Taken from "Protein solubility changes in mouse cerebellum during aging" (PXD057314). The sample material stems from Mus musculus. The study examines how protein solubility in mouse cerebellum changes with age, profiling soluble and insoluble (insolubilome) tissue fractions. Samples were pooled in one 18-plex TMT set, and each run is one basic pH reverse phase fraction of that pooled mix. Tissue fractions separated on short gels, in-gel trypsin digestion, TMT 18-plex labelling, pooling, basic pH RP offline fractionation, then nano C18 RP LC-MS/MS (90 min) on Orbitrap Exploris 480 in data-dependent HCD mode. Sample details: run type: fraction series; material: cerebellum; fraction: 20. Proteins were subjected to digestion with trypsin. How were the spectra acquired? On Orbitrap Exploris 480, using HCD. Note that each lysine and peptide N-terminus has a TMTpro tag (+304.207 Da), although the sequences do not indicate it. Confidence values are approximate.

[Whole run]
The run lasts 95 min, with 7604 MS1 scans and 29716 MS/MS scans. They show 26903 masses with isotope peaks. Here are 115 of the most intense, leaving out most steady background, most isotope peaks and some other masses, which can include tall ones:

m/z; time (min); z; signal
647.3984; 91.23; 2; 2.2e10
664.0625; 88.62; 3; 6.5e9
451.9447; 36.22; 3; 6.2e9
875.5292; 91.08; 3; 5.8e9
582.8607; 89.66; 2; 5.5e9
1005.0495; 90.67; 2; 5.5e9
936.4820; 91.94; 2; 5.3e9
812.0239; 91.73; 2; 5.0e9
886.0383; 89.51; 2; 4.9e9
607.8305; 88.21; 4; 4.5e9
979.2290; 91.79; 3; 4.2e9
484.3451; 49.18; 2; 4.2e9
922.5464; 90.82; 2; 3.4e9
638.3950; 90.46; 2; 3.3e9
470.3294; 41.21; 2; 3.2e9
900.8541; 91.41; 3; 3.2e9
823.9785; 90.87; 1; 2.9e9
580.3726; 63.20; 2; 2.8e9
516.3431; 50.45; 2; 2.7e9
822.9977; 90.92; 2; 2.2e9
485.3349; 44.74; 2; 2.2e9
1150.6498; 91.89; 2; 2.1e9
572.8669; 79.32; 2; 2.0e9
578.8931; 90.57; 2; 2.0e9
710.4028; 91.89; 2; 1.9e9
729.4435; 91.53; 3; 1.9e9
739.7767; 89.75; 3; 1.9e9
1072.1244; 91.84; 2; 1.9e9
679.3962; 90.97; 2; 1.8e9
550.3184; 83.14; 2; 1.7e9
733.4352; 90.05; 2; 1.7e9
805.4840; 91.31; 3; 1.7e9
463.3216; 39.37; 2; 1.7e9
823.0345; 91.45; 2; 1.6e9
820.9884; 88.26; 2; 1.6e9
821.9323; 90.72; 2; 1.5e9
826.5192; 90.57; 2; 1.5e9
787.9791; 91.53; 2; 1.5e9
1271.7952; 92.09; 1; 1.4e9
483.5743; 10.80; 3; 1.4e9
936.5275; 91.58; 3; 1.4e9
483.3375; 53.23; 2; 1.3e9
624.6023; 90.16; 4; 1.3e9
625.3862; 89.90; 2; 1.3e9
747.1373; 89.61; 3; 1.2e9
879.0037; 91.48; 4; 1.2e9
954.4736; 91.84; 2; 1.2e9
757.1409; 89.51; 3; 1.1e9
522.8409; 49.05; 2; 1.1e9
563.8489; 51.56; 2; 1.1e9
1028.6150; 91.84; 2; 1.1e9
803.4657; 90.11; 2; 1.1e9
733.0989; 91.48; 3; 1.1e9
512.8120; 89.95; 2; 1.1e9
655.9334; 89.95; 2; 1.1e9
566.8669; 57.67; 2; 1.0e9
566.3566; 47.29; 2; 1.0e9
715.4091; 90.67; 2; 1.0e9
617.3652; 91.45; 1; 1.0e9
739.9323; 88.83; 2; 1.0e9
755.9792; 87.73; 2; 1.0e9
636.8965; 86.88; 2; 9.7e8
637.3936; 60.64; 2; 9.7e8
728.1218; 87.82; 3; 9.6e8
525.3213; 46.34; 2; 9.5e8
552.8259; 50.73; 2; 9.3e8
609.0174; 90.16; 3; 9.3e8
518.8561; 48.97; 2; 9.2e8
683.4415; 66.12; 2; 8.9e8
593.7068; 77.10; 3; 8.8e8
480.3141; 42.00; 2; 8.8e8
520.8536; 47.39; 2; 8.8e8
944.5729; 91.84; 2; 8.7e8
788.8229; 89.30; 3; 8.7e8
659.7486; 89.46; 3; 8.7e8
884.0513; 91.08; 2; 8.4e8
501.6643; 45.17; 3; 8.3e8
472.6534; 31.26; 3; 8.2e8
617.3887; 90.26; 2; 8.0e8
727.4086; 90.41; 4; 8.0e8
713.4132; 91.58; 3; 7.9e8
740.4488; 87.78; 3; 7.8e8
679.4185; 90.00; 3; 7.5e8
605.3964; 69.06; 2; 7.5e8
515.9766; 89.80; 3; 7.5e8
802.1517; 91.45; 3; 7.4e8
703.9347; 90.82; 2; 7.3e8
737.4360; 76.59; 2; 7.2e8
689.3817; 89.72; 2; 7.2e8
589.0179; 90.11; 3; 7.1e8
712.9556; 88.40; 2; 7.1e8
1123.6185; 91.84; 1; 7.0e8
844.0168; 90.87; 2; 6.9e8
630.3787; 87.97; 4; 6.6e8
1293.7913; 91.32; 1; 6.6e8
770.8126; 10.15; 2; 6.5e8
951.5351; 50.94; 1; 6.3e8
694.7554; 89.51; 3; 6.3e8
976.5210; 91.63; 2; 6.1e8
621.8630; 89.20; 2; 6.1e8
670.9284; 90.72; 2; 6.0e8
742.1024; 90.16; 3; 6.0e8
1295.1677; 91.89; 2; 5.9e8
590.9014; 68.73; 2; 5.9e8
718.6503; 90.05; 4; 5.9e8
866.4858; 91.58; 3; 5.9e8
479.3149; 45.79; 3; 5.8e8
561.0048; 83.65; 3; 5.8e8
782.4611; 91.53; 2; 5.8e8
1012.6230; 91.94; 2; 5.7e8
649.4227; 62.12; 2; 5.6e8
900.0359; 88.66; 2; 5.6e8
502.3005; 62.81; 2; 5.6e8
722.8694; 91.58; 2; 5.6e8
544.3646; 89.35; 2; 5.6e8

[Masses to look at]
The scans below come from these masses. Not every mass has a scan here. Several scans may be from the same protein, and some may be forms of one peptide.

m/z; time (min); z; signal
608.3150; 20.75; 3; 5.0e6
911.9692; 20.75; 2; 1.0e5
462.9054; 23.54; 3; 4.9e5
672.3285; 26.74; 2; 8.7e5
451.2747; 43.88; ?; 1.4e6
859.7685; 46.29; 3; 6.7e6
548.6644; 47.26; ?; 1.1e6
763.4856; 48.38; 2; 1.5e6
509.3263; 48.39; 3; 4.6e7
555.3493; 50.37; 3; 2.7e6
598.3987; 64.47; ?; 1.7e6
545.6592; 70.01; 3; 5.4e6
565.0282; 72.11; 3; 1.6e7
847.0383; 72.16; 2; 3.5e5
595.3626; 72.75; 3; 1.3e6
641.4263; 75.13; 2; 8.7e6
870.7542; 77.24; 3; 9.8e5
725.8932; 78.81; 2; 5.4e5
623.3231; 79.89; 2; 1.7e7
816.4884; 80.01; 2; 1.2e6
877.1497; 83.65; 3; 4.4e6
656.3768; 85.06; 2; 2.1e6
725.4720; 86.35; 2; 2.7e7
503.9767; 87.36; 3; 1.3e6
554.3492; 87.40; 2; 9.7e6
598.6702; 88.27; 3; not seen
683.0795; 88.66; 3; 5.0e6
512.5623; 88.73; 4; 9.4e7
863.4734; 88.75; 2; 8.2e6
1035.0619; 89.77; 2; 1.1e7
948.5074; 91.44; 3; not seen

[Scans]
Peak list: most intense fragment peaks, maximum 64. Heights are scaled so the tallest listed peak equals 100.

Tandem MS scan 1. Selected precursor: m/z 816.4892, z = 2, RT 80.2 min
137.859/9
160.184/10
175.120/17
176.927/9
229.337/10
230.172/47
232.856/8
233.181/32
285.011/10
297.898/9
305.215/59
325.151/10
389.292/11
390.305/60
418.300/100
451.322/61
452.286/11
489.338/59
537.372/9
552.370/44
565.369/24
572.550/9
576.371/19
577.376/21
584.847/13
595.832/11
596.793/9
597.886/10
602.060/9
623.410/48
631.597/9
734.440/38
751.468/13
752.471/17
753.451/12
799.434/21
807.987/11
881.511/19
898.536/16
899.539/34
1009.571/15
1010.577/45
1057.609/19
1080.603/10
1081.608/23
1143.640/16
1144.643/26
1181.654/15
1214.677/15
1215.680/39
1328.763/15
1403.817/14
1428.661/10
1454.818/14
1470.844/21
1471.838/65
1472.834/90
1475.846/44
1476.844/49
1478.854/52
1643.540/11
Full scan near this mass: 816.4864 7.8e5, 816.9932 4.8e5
Identified fragments: 451.322 -> y1, 552.370 -> y2, 623.410 -> y3, 751.468 -> y4, 898.536 -> y5, 1143.640 -> y8, 1214.677 -> y9, 418.300 -> b1, 489.338 -> b2, 576.371 -> b3, 734.440 -> b5, 881.511 -> b6, 1009.571 -> b7, 1080.603 -> b8, 1181.654 -> b9, 390.305 -> a1, 305.215 -> whole tag
Leading candidate: IASGTFQATK
P(correct): 99%
Other candidates: -
Source protein: PH and SEC7 domain-containing protein 3 (Psd3, Q2PFD7)

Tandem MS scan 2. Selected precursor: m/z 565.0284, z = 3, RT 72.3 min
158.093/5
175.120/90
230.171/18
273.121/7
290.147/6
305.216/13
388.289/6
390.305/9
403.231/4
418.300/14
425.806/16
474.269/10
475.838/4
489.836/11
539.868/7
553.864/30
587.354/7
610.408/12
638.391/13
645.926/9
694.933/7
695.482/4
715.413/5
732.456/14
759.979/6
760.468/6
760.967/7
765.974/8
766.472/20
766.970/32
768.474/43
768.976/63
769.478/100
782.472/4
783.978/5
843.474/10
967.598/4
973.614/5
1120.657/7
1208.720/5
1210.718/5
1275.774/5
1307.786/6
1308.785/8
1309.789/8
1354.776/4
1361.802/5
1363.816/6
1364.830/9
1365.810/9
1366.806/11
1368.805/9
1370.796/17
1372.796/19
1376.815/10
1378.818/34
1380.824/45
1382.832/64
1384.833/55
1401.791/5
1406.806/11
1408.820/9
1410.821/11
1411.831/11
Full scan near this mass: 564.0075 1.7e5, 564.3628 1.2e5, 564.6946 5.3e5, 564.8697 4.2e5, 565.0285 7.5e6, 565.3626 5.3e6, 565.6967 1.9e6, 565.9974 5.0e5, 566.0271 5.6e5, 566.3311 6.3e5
Identified fragments: 175.120 -> y1, 290.147 -> y2, 403.231 -> y3, 474.269 -> y4, 587.354 -> y5, 715.413 -> y6, 843.474 -> y7, 1275.774 -> y8, 638.391 -> y8^2, 418.300 -> b1, 425.806 -> b2^2, 489.836 -> b3^2, 553.864 -> b4^2, 610.408 -> b5^2, 645.926 -> b6^2, 759.979 -> b8^2, 158.093 -> y1-NH3, 273.121 -> y2-NH3, 390.305 -> a1, 305.216 -> whole tag
Leading candidate: IKQQIALDR
P(correct): 99%
Other candidates: -
Source protein: UBX domain-containing protein 4 (Ubxn4, Q8VCH8)

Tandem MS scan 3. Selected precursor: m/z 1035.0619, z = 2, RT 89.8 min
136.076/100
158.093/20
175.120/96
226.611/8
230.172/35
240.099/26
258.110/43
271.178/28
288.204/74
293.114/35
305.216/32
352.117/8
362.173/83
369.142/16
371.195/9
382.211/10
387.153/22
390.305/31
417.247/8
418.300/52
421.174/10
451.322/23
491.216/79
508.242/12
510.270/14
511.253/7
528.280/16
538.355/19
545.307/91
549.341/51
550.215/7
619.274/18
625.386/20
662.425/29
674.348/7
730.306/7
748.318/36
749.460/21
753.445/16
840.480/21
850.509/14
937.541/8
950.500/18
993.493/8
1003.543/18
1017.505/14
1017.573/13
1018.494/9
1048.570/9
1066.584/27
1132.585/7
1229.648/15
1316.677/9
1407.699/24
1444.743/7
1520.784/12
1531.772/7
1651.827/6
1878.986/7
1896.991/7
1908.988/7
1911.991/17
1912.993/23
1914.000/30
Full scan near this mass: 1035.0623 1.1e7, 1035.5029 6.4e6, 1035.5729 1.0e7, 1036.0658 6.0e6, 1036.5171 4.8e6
Identified fragments: 451.322 -> y1, 538.355 -> y2, 625.386 -> y3, 753.445 -> y4, 840.480 -> y5, 1003.543 -> y6, 1132.585 -> y7, 1407.699 -> y10, 1520.784 -> y11, 1651.827 -> y12, 418.300 -> b1, 549.341 -> b2, 662.425 -> b3, 749.460 -> b4, 850.509 -> b5, 937.541 -> b6, 1066.584 -> b7, 1229.648 -> b8, 1316.677 -> b9, 1444.743 -> b10, 1531.772 -> b11, 1048.570 -> b7-H2O, 390.305 -> a1, 136.076 -> immonium Y, 305.216 -> whole tag
Leading candidate: LMLSTSEYSQSSK
P(correct): 99%
Other candidates: -
Source protein: TP53-binding protein 1 (Tp53bp1, P70399)

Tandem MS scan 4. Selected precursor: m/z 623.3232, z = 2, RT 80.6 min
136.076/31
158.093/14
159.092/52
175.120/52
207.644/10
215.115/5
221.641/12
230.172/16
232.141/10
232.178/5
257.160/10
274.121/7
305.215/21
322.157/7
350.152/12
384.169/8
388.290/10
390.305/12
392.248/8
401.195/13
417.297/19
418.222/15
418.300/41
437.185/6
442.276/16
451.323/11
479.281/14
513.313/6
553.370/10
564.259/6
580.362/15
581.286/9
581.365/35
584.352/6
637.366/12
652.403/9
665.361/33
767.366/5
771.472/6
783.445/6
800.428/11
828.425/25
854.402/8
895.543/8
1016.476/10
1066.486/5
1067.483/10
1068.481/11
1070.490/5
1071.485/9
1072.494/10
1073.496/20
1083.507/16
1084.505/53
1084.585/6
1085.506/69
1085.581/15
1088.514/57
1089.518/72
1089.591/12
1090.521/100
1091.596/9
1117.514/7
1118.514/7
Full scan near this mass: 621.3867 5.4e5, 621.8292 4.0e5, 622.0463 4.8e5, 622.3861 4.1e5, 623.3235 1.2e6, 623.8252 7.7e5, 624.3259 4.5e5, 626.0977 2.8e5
Identified fragments: 175.120 -> y1, 232.141 -> y2, 418.222 -> y3, 581.286 -> y4, 767.366 -> y5, 854.402 -> y6, 392.248 -> b1, 479.281 -> b2, 665.361 -> b3, 828.425 -> b4, 158.093 -> y1-NH3, 215.115 -> y2-NH3, 401.195 -> y3-NH3, 564.259 -> y4-NH3, 637.366 -> a3, 800.428 -> a4, 437.185 -> int. SWY, 136.076 -> immonium Y, 159.092 -> immonium W, 305.215 -> whole tag
Leading candidate: SSWYWGR
P(correct): 99%
Other candidates: -
Source protein: Adapter molecule crk (Crk, Q64010)

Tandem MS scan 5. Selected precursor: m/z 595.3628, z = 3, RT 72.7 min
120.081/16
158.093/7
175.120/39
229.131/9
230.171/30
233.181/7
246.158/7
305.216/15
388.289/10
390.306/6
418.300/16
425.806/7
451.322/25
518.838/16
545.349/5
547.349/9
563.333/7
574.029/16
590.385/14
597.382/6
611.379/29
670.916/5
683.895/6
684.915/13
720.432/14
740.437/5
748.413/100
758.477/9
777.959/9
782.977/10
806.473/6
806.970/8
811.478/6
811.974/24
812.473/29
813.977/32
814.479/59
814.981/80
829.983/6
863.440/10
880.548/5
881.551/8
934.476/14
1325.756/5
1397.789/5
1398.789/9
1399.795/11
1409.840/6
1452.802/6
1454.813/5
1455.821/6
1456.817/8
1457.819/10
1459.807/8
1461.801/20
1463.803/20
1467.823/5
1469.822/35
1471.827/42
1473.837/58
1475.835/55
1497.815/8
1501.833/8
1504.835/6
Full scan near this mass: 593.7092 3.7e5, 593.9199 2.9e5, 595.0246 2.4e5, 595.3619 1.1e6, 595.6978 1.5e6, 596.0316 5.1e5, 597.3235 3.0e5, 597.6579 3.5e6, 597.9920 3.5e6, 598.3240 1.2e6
Identified fragments: 175.120 -> y1, 246.158 -> y2, 563.333 -> y5, 748.413 -> y7, 863.440 -> y8, 934.476 -> y9, 683.895 -> y10^2, 418.300 -> b1, 425.806 -> b2^2, 518.838 -> b4^2, 547.349 -> b5^2, 611.379 -> b6^2, 684.915 -> b7^2, 720.432 -> b8^2, 158.093 -> y1-NH3, 229.131 -> y2-NH3, 390.306 -> a1, 120.081 -> immonium F, 305.216 -> whole tag
Leading candidate: LKADGQFAVAR
P(correct): 99%
Other candidates: -
Source protein: Spatacsin (Spg11, Q3UHA3)

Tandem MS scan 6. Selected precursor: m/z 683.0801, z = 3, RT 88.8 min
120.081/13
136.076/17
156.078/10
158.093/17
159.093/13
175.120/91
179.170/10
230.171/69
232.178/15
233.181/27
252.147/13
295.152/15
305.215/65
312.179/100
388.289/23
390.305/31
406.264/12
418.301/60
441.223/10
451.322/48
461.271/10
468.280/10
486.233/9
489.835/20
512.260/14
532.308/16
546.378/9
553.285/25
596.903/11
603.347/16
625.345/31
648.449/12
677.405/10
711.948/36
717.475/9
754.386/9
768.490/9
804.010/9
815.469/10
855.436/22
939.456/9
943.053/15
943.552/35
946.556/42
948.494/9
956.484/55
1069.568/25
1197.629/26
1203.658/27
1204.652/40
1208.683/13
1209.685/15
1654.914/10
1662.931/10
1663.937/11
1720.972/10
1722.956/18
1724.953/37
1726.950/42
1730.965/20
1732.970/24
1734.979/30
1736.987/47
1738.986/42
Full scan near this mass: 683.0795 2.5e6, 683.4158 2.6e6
Identified fragments: 175.120 -> y1, 312.179 -> y2, 441.223 -> y3, 512.260 -> y4, 625.345 -> y5, 754.386 -> y6, 855.436 -> y7, 956.484 -> y8, 1069.568 -> y9, 1197.629 -> y10, 815.469 -> y11^2, 418.301 -> b1, 489.835 -> b3^2, 546.378 -> b4^2, 596.903 -> b5^2, 711.948 -> b7^2, 768.490 -> b8^2, 804.010 -> b9^2, 158.093 -> y1-NH3, 295.152 -> y2-NH3, 939.456 -> y8-NH3, 390.305 -> a1, 677.405 -> parent-NH3^3, 305.215 -> whole tag
Leading candidate: LKQITTELAEHR
P(correct): 99%
Other candidates: -
Source protein: PH and SEC7 domain-containing protein 3 (Psd3, Q2PFD7)

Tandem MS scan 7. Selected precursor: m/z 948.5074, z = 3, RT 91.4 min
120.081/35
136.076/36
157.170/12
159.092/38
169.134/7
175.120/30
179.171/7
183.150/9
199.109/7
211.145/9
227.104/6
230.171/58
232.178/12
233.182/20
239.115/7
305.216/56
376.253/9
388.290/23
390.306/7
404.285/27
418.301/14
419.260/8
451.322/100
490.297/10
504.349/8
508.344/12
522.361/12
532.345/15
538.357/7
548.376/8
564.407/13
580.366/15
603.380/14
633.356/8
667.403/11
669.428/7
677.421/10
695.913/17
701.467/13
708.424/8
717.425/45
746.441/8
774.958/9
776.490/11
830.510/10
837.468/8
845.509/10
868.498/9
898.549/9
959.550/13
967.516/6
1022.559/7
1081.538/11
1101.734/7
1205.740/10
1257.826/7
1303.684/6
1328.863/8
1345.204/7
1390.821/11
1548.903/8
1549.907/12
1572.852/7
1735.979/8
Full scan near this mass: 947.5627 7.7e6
Identified fragments: 451.322 -> y1, 580.366 -> y2, 708.424 -> y3, 837.468 -> y4, 1081.538 -> y6, 418.301 -> b1, 1205.740 -> b7, 667.403 -> b8^2, 1390.821 -> b9, 695.913 -> b9^2, 390.306 -> a1, 136.076 -> immonium Y, 159.092 -> immonium W, 305.216 -> whole tag
Leading candidate: LRQYLLNQGWWDEEQEK
P(correct): 99%
Other candidates: -
Source protein: 2-oxoisovalerate dehydrogenase subunit alpha, mitochondrial (Bckdha, P50136)

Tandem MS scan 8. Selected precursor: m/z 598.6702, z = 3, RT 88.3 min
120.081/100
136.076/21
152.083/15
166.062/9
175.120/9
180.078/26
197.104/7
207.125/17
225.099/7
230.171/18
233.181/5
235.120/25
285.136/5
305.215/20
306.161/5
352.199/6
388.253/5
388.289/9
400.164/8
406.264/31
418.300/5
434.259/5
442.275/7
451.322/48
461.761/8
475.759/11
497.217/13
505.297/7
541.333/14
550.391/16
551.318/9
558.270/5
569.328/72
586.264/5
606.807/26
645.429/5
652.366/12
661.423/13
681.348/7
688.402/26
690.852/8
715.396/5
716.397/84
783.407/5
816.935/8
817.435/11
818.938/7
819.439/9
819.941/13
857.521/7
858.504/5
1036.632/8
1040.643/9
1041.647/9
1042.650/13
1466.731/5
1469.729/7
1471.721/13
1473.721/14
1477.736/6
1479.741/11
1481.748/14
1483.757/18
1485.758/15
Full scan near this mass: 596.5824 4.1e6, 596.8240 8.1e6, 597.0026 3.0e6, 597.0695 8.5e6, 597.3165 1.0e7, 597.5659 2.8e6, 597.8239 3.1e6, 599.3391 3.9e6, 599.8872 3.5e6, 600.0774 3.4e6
Identified fragments: 451.322 -> y1, 434.259 -> b1, 505.297 -> b2, 652.366 -> b3, 783.407 -> b4, 406.264 -> a1, 120.081 -> immonium F, 305.215 -> whole tag
Leading candidate: EAFMEQFRK
P(correct): 95%
Other candidates: -
Source protein: Tubulin gamma-1 chain (Tubg1, P83887)

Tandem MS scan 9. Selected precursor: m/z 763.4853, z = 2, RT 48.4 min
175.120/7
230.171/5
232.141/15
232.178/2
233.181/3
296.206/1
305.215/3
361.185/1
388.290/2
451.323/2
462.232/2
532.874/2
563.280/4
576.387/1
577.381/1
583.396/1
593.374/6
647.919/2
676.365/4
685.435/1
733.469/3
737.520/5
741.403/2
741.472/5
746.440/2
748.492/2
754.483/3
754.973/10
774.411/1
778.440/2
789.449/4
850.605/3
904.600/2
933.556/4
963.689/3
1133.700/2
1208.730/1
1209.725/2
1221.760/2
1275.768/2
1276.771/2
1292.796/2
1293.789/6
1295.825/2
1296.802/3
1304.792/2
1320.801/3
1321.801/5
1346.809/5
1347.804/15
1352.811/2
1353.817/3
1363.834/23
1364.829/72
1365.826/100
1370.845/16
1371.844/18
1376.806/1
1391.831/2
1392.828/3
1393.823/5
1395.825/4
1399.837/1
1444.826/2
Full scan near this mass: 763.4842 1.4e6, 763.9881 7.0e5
Identified fragments: 175.120 -> y1, 232.141 -> y2, 361.185 -> y3, 462.232 -> y4, 563.280 -> y5, 676.365 -> y6, 789.449 -> y7, 737.520 -> b1, 850.605 -> b2, 963.689 -> b3, 532.874 -> b4^2, 583.396 -> b5^2, 647.919 -> b6^2, 754.483 -> parent-H2O^2, 754.973 -> parent-NH3^2, 305.215 -> whole tag
Leading candidate: KILTTEGR
P(correct): 99%
Other candidates: -
Source protein: ATP-dependent RNA helicase A (Dhx9, O70133)

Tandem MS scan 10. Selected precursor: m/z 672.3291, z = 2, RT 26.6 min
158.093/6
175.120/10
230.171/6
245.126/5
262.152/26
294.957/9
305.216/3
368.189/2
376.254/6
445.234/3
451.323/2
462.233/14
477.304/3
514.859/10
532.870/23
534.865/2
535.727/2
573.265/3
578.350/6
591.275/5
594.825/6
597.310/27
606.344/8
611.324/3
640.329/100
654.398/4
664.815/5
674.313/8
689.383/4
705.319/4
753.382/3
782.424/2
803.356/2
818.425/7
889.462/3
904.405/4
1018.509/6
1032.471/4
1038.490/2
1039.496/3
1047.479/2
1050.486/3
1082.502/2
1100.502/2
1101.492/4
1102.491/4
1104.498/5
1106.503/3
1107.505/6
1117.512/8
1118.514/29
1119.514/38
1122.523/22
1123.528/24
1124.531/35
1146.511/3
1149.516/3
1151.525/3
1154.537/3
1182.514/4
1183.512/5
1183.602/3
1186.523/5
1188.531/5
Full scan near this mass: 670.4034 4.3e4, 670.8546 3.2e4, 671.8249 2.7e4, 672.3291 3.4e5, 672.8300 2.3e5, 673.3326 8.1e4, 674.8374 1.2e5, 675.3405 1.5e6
Identified fragments: 175.120 -> y1, 262.152 -> y2, 462.233 -> y4, 591.275 -> y5, 376.254 -> b1, 477.304 -> b2, 606.344 -> b3, 753.382 -> b4, 1082.502 -> b7, 158.093 -> y1-NH3, 245.126 -> y2-NH3, 573.265 -> y5-H2O, 674.313 -> y6-CH4SO, 803.356 -> y7-CH4SO, 904.405 -> y8-CH4SO, 689.383 -> b4-CH4SO, 818.425 -> b5-CH4SO, 889.462 -> b6-CH4SO, 1018.509 -> b7-CH4SO, 1151.525 -> b8-H2O, 578.350 -> a3, 640.329 -> parent-CH4SO^2, 305.216 -> whole tag
Leading candidate: ATEM(ox)EAESR
P(correct): 99%
Other candidates: -
Source protein: Nuclear mitotic apparatus protein 1 (Numa1, E9Q7G0)

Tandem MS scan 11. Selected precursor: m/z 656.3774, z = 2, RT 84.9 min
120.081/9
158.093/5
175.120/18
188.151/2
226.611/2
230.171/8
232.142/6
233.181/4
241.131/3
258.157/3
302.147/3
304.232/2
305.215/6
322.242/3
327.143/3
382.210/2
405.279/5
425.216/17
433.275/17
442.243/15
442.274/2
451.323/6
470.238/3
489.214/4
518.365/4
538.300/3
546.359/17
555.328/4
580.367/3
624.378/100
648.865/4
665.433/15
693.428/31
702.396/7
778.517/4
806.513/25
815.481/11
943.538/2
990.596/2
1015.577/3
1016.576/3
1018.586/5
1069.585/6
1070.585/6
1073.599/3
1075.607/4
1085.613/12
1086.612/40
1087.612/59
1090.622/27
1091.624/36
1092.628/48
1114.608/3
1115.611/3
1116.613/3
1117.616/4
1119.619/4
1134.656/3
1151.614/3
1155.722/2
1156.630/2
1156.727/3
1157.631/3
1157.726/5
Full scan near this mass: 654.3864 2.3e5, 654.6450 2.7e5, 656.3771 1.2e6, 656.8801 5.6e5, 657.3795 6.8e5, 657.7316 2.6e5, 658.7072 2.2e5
Identified fragments: 175.120 -> y1, 433.275 -> b1, 546.359 -> b2, 693.428 -> b3, 806.513 -> b4, 990.596 -> b6, 158.093 -> y1-NH3, 258.157 -> y2-CH4SO, 442.243 -> y4-CH4SO, 489.214 -> y4-NH3, 555.328 -> y5-CH4SO, 702.396 -> y6-CH4SO, 815.481 -> y7-CH4SO, 1119.619 -> b7-H2O, 405.279 -> a1, 518.365 -> a2, 665.433 -> a3, 778.517 -> a4, 624.378 -> parent-CH4SO^2, 120.081 -> immonium F, 305.215 -> whole tag
Leading candidate: QLFLPSM(ox)R
P(correct): 99%
Other candidates: -
Source protein: Guanine nucleotide exchange factor MSS4 (Rabif, Q91X96)

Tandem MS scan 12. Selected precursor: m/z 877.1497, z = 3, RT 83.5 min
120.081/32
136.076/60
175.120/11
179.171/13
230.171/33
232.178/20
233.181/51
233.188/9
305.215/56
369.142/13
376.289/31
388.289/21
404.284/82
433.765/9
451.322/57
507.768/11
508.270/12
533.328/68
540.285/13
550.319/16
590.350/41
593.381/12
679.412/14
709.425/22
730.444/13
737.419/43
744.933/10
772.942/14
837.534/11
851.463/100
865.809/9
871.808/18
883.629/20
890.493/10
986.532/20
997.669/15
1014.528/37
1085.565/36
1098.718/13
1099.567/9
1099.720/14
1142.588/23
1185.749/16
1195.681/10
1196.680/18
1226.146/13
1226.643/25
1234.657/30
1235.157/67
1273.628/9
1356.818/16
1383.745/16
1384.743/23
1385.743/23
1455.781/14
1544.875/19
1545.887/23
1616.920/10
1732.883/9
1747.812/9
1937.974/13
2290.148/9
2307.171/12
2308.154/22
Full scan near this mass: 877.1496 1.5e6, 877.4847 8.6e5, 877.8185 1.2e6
Identified fragments: 451.322 -> y1, 883.629 -> y2, 997.669 -> y3, 1098.718 -> y4, 1185.749 -> y5, 593.381 -> y5^2, 1356.818 -> y7, 1544.875 -> y9, 772.942 -> y9^2, 404.284 -> b1, 533.328 -> b2, 590.350 -> b3, 737.419 -> b4, 851.463 -> b5, 1014.528 -> b6, 1085.565 -> b7, 1142.588 -> b8, 1273.628 -> b9, 376.289 -> a1, 709.425 -> a4, 986.532 -> a6, 120.081 -> immonium F, 136.076 -> immonium Y, 305.215 -> whole tag, 1099.720 -> y4 iso1, 1545.887 -> y9 iso1
Leading candidate: VEGFNYAGMGNSTNKK
P(correct): 99%
Other candidates: -
Source protein: ATP-dependent RNA helicase A (Dhx9, O70133)

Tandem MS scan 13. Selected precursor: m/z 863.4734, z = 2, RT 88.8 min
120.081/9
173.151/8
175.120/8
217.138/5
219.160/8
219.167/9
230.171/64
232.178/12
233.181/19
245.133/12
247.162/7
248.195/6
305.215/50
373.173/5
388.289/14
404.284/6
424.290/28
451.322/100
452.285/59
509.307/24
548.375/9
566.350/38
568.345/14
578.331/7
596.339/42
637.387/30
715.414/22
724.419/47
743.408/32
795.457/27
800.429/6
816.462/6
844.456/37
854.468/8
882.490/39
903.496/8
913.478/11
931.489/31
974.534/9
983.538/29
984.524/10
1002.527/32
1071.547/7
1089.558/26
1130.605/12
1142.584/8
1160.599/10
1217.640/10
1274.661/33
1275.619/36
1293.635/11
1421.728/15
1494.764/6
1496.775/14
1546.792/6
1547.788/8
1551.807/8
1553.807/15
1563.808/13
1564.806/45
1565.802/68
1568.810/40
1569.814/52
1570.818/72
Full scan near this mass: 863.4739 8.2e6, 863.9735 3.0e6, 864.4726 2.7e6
Identified fragments: 451.322 -> y1, 566.350 -> y2, 637.387 -> y3, 724.419 -> y4, 795.457 -> y5, 882.490 -> y6, 983.538 -> y7, 1130.605 -> y8, 1217.640 -> y9, 1274.661 -> y10, 452.285 -> b1, 509.307 -> b2, 596.339 -> b3, 743.408 -> b4, 844.456 -> b5, 931.489 -> b6, 1002.527 -> b7, 1089.558 -> b8, 1160.599 -> b9, 1275.619 -> b10, 578.331 -> b3-H2O, 913.478 -> b6-H2O, 984.524 -> b7-H2O, 1071.547 -> b8-H2O, 1142.584 -> b9-H2O, 424.290 -> a1, 568.345 -> a3, 715.414 -> a4, 816.462 -> a5, 903.496 -> a6, 974.534 -> a7, 854.468 -> parent-H2O^2, 120.081 -> immonium F, 305.215 -> whole tag
Leading candidate: FGSFTSASADK
P(correct): 99%
Other candidates: -
Source protein: Anaphase-promoting complex subunit 4 (Anapc4, Q91W96)

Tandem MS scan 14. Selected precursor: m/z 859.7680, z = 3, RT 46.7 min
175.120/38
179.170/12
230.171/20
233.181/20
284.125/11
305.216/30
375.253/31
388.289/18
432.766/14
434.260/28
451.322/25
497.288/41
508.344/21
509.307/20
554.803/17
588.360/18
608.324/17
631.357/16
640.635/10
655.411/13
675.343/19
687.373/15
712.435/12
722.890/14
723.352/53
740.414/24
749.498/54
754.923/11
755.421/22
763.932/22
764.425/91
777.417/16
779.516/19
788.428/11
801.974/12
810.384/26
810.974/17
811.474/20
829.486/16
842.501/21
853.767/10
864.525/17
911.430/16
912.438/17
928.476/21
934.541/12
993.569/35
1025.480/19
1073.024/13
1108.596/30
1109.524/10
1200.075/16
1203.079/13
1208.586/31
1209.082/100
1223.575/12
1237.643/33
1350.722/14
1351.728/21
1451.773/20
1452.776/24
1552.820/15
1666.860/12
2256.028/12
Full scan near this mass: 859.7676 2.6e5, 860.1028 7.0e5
Identified fragments: 175.120 -> y1, 749.498 -> y4, 375.253 -> y4^2, 864.525 -> y5, 432.766 -> y5^2, 993.569 -> y6, 497.288 -> y6^2, 1108.596 -> y7, 554.803 -> y7^2, 1237.643 -> y8, 1350.722 -> y9, 1451.773 -> y10, 1552.820 -> y11, 1666.860 -> y12, 434.260 -> b1, 608.324 -> b3, 723.352 -> b4, 810.384 -> b5, 911.430 -> b6, 1025.480 -> b7, 853.767 -> parent-H2O^3, 305.216 -> whole tag, 912.438 -> b6 iso1, 1351.728 -> y9 iso1, 1452.776 -> y10 iso1
Leading candidate: ESSDSTNTTIEDEDAKAR
P(correct): 99%
Other candidates: -
Source protein: Calcium/calmodulin-dependent protein kinase type II subunit beta (Camk2b, P28652)

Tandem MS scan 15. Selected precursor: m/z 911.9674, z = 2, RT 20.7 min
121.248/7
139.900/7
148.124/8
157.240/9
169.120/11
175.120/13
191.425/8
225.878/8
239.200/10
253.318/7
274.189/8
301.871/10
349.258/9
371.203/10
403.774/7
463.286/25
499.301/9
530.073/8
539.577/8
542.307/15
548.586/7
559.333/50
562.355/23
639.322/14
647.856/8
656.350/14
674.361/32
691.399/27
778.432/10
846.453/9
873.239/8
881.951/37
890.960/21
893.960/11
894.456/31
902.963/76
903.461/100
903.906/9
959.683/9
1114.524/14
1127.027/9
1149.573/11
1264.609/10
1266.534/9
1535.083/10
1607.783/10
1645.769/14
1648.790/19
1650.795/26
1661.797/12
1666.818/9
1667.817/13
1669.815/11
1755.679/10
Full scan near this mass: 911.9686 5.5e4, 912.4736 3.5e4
Identified fragments: 175.120 -> y1, 274.189 -> y2, 559.333 -> y4, 674.361 -> y5, 463.286 -> b2, 562.355 -> b3, 691.399 -> b4, 778.432 -> b5, 1149.573 -> b9, 1264.609 -> b10, 542.307 -> y4-NH3, 656.350 -> y5-H2O, 1114.524 -> y10-H2O, 902.963 -> parent-H2O^2, 903.461 -> parent-NH3^2
Leading candidate: SAVESGQADDERVR
P(correct): 99%
Other candidates: -
Source protein: Immunoglobulin-binding protein 1b (Igbp1b, Q9QZ29) (or a close relative)

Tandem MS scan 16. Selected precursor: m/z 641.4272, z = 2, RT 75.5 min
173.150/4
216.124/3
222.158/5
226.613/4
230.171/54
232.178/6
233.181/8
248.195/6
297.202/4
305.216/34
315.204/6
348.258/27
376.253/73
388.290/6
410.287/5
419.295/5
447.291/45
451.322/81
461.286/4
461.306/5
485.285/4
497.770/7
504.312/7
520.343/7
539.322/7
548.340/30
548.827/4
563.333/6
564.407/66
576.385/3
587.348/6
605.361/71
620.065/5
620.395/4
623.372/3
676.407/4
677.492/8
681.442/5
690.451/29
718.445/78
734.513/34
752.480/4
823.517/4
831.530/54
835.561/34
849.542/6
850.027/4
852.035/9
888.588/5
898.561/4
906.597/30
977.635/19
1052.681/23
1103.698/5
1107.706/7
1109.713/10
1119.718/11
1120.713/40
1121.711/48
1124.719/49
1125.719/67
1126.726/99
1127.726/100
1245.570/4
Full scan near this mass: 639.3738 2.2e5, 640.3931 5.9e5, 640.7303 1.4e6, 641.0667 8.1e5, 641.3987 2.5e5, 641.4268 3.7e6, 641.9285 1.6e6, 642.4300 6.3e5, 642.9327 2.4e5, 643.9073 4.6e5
Identified fragments: 451.322 -> y1, 564.407 -> y2, 677.492 -> y3, 734.513 -> y4, 835.561 -> y5, 906.597 -> y6, 376.253 -> b1, 447.291 -> b2, 548.340 -> b3, 605.361 -> b4, 718.445 -> b5, 831.530 -> b6, 888.588 -> y6-H2O, 587.348 -> b4-H2O, 348.258 -> a1, 419.295 -> a2, 520.343 -> a3, 690.451 -> a5, 305.216 -> whole tag
Leading candidate: AATGILK
P(correct): 99%
Other candidates: -
Source protein: DIS3-like exonuclease 2 (Dis3l2, Q8CI75)

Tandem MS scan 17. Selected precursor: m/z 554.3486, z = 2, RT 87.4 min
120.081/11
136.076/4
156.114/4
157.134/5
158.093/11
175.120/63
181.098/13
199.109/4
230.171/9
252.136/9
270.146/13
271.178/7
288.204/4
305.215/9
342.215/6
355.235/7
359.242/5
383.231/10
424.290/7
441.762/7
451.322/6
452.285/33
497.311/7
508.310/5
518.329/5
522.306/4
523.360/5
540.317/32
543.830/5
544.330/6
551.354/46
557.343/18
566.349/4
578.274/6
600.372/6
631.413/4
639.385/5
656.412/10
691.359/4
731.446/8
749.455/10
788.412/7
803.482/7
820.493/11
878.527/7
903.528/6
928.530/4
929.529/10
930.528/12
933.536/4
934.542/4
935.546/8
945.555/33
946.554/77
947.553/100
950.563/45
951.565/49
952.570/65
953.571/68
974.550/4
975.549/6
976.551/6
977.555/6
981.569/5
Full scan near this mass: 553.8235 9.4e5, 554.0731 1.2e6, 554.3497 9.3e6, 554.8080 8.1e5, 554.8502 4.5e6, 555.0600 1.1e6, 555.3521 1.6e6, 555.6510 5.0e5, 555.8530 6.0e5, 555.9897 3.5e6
Identified fragments: 175.120 -> y1, 288.204 -> y2, 359.242 -> y3, 557.343 -> y5, 656.412 -> y6, 452.285 -> b1, 551.354 -> b2, 749.455 -> b4, 820.493 -> b5, 158.093 -> y1-NH3, 271.178 -> y2-NH3, 342.215 -> y3-NH3, 540.317 -> y5-NH3, 639.385 -> y6-NH3, 731.446 -> b4-H2O, 424.290 -> a1, 523.360 -> a2, 252.136 -> int. PTA-H2O, 270.146 -> int. PTA, 383.231 -> int. PTAL, 120.081 -> immonium F, 305.215 -> whole tag
Leading candidate: FVPTALR
P(correct): 65%
Other candidates: other (prob. 35%)
Source protein: WW domain-binding protein 11 (Wbp11, Q923D5) (or a close relative), if the peptide is right

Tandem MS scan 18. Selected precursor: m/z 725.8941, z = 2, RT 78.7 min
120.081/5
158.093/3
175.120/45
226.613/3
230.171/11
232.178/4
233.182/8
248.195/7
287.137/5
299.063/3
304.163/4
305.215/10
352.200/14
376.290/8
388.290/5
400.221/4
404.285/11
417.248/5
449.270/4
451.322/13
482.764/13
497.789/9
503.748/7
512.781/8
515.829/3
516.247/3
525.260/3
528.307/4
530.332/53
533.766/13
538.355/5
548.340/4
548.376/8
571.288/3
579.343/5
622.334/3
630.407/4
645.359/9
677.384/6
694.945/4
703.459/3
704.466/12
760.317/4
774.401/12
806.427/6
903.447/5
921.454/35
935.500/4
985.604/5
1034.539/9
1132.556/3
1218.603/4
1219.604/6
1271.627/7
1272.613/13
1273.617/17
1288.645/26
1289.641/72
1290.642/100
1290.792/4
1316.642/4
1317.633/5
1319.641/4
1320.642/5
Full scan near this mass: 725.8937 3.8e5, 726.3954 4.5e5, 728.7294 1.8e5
Identified fragments: 175.120 -> y1, 304.163 -> y2, 417.248 -> y3, 530.332 -> y4, 645.359 -> y5, 774.401 -> y6, 903.447 -> y7, 449.270 -> b2, 548.340 -> b3, 677.384 -> b4, 806.427 -> b5, 921.454 -> b6, 1034.539 -> b7, 158.093 -> y1-NH3, 287.137 -> y2-NH3, 400.221 -> y3-NH3, 305.215 -> whole tag
Leading candidate: GSVEEDILER
P(correct): 99%
Other candidates: -
Source protein: Chromodomain-helicase-DNA-binding protein 1 (Chd1, P40201)

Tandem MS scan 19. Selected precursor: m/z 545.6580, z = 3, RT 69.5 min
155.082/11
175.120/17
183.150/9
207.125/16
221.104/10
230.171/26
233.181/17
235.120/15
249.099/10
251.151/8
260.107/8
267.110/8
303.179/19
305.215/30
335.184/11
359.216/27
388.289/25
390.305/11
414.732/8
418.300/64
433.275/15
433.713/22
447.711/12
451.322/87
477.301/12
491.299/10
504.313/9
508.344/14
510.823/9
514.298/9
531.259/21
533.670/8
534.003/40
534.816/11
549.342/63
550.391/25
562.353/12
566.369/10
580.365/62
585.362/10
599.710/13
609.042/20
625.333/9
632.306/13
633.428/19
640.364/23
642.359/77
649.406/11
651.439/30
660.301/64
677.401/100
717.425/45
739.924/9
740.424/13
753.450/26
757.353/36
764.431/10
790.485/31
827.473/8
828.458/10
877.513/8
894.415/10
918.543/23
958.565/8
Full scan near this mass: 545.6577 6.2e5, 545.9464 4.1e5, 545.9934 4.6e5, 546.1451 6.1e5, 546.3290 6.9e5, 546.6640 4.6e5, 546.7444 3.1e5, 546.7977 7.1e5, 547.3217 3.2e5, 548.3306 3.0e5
Identified fragments: 451.322 -> y1, 580.365 -> y2, 717.425 -> y3, 359.216 -> y3^2, 958.565 -> y5, 418.300 -> b1, 549.342 -> b2, 677.401 -> b3, 790.485 -> b4, 918.543 -> b5, 562.353 -> y2-H2O, 827.473 -> y4-H2O, 828.458 -> y4-NH3, 414.732 -> y4-NH3^2, 534.816 -> y6-H2O^2, 390.305 -> a1, 649.406 -> a3, 249.099 -> int. HE-H2O, 260.107 -> int. MQ, 267.110 -> int. HE, 305.215 -> whole tag
Leading candidate: LMQLQHEK
P(correct): 99%
Other candidates: -
Source protein: Coiled-coil domain-containing protein 6 (Ccdc6, D3YZP9)

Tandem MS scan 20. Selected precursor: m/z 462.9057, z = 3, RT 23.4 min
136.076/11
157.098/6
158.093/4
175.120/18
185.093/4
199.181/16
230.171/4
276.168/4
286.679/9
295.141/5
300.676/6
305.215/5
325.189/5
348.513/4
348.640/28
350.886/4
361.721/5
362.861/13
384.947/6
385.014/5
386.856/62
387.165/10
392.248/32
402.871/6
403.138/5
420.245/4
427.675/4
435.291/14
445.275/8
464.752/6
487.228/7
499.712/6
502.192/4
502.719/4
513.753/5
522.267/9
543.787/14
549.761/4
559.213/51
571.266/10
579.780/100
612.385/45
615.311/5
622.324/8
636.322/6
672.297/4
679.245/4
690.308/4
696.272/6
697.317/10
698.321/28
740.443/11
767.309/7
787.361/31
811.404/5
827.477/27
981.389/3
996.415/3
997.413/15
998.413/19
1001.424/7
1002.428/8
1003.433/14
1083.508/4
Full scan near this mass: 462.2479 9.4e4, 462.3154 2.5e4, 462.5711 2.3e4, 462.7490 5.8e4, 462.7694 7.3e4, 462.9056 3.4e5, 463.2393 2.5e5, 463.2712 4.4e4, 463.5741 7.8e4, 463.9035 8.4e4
Identified fragments: 615.311 -> y5, 787.361 -> y7, 392.248 -> b1, 300.676 -> b3^2, 464.752 -> b6^2, 522.267 -> b7^2, 579.780 -> b8^2, 636.322 -> b9^2, 445.275 -> b2-H2O, 513.753 -> b7-NH3^2, 571.266 -> b8-NH3^2, 435.291 -> a2, 387.165 -> int. DRD, 502.192 -> int. DRDD, 305.215 -> whole tag
Leading candidate: SAHGDRDDLP
P(correct): 99%
Other candidates: -
Source protein: Afadin- and alpha-actinin-binding protein (Ssx2ip, Q8VC66)

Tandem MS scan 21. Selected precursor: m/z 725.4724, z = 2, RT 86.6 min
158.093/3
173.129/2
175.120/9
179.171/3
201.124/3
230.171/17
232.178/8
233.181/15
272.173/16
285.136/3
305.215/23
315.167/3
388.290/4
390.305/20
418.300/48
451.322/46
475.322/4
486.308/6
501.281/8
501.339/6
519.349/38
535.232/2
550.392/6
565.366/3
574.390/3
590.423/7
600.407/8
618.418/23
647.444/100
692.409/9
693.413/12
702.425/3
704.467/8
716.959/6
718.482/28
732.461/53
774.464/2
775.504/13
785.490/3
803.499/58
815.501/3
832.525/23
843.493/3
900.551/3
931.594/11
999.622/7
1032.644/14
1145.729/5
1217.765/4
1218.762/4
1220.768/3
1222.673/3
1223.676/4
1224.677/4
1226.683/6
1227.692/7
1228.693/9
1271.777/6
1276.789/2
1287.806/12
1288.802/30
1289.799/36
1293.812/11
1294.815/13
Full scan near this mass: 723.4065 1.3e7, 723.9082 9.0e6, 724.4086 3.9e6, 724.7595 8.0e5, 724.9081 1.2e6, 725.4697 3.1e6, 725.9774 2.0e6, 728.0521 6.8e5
Identified fragments: 451.322 -> y1, 550.392 -> y2, 647.444 -> y3, 718.482 -> y4, 832.525 -> y5, 931.594 -> y6, 1032.644 -> y7, 418.300 -> b1, 519.349 -> b2, 618.418 -> b3, 732.461 -> b4, 803.499 -> b5, 900.551 -> b6, 999.622 -> b7, 815.501 -> y5-NH3, 501.339 -> b2-H2O, 600.407 -> b3-H2O, 785.490 -> b5-H2O, 390.305 -> a1, 590.423 -> a3, 704.467 -> a4, 775.504 -> a5, 716.959 -> parent-NH3^2, 173.129 -> int. TV-CO, 201.124 -> int. TV, 315.167 -> int. TVN, 305.215 -> whole tag
Leading candidate: LTVNAPVK
P(correct): 99%
Other candidates: -
Source protein: A-kinase anchor protein SPHKAP (Sphkap, Q6NSW3)

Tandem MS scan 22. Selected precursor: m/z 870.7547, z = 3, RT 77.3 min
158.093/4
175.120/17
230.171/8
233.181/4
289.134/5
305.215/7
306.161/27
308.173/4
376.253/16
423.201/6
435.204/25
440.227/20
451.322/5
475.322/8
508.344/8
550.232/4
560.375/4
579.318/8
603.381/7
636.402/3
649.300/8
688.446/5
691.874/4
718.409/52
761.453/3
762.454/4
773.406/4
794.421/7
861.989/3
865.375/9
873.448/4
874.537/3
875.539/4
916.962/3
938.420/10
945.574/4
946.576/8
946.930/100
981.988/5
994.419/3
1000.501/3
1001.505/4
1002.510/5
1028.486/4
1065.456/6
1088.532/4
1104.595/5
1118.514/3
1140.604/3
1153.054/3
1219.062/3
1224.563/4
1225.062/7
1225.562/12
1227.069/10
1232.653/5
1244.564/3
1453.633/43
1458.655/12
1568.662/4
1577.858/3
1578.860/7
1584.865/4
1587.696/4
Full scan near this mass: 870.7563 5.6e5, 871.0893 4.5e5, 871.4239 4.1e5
Identified fragments: 175.120 -> y1, 306.161 -> y2, 435.204 -> y3, 550.232 -> y4, 649.300 -> y5, 865.375 -> y7, 994.419 -> y8, 1065.456 -> y9, 1453.633 -> y12, 1568.662 -> y13, 946.930 -> y16^2, 376.253 -> b1, 475.322 -> b2, 603.381 -> b3, 718.409 -> b4, 579.318 -> b8^2, 691.874 -> b10^2, 773.406 -> b11^2, 873.448 -> b13^2, 916.962 -> b14^2, 1088.532 -> b17^2, 1153.054 -> b18^2, 158.093 -> y1-NH3, 289.134 -> y2-NH3, 938.420 -> y16-NH3^2, 1140.604 -> b8-NH3, 440.227 -> int. DPAR, 305.215 -> whole tag
Leading candidate: AVQDPARDPQYAESEVDEMR
P(correct): 99%
Other candidates: -
Source protein: Cytoplasmic dynein 2 light intermediate chain 1 (Dync2li1, Q8K0T2)

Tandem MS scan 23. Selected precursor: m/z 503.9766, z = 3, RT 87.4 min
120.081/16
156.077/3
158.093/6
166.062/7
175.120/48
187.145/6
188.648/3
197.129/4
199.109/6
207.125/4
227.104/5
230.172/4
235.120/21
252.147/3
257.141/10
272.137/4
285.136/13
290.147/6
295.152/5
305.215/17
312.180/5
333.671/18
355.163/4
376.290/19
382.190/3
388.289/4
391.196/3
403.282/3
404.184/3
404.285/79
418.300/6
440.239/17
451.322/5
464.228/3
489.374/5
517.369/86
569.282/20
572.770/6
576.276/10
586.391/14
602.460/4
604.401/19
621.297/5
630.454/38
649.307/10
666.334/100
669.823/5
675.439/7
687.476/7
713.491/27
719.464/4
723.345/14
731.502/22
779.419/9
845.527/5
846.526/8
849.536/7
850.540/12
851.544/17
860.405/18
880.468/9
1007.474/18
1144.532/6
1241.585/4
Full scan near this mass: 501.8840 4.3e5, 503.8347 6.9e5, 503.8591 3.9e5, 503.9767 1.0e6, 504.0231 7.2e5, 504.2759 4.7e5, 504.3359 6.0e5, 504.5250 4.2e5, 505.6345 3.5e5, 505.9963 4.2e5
Identified fragments: 175.120 -> y1, 312.180 -> y2, 440.239 -> y3, 569.282 -> y4, 666.334 -> y5, 333.671 -> y5^2, 779.419 -> y6, 880.468 -> y7, 404.285 -> b1, 517.369 -> b2, 630.454 -> b3, 731.502 -> b4, 158.093 -> y1-NH3, 295.152 -> y2-NH3, 649.307 -> y5-NH3, 713.491 -> b4-H2O, 376.290 -> a1, 489.374 -> a2, 602.460 -> a3, 199.109 -> int. PE-CO, 227.104 -> int. PE, 355.163 -> int. PEQ, 305.215 -> whole tag
Leading candidate: VLLTLPEQHR
P(correct): 99%
Other candidates: -
Source protein: Zinc finger FYVE domain-containing protein 26 (Zfyve26, Q5DU37)

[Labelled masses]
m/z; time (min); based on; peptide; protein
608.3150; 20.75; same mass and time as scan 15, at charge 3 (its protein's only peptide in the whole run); SAVESGQADDERVR; Igbp1b (or a close relative) (rests on one peptide)
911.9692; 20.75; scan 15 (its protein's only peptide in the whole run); SAVESGQADDERVR; Igbp1b (or a close relative) (rests on one peptide)
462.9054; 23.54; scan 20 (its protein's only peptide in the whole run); SAHGDRDDLP; Ssx2ip (rests on one peptide)
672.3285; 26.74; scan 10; ATEM(ox)EAESR; Numa1
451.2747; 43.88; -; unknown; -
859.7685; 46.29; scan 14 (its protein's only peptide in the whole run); ESSDSTNTTIEDEDAKAR; Camk2b (rests on one peptide)
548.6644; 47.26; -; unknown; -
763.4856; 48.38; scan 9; KILTTEGR; Dhx9
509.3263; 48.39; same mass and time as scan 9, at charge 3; KILTTEGR; Dhx9
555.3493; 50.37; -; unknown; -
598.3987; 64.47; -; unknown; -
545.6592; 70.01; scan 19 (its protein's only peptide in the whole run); LMQLQHEK; Ccdc6 (rests on one peptide)
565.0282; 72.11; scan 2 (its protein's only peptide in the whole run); IKQQIALDR; Ubxn4 (rests on one peptide)
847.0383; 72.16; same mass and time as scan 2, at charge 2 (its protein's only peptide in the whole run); IKQQIALDR; Ubxn4 (rests on one peptide)
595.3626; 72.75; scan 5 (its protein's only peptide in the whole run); LKADGQFAVAR; Spg11 (rests on one peptide)
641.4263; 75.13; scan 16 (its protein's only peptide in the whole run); AATGILK; Dis3l2 (rests on one peptide)
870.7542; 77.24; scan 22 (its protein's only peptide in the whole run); AVQDPARDPQYAESEVDEMR; Dync2li1 (rests on one peptide)
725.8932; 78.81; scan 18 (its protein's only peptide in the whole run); GSVEEDILER; Chd1 (rests on one peptide)
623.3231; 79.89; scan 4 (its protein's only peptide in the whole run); SSWYWGR; Crk (rests on one peptide)
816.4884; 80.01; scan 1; IASGTFQATK; Psd3
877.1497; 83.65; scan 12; VEGFNYAGMGNSTNKK; Dhx9
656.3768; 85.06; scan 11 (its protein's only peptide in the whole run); QLFLPSM(ox)R; Rabif (rests on one peptide)
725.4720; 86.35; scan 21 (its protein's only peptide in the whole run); LTVNAPVK; Sphkap (rests on one peptide)
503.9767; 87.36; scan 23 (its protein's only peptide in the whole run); VLLTLPEQHR; Zfyve26 (rests on one peptide)
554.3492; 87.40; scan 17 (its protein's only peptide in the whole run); FVPTALR (uncertain); Wbp11 (or a close relative), if the peptide is right (rests on one peptide)
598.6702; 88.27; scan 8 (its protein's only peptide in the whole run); EAFMEQFRK; Tubg1 (rests on one peptide)
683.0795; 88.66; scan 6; LKQITTELAEHR; Psd3
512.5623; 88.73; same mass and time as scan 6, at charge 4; LKQITTELAEHR; Psd3
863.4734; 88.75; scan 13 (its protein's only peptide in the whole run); FGSFTSASADK; Anapc4 (rests on one peptide)
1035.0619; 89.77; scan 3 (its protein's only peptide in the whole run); LMLSTSEYSQSSK; Tp53bp1 (rests on one peptide)
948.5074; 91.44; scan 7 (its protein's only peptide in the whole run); LRQYLLNQGWWDEEQEK; Bckdha (rests on one peptide)

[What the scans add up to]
- Scans 1 and 6: 2 peptides of PH and SEC7 domain-containing protein 3 (Psd3, Q2PFD7). These scans cover residues 141-150 and 929-940 of its 1037 residues.
- Scans 9 and 12: 2 peptides of ATP-dependent RNA helicase A (Dhx9, O70133). These scans cover residues 40-55 and 1013-1020 of its 1380 residues.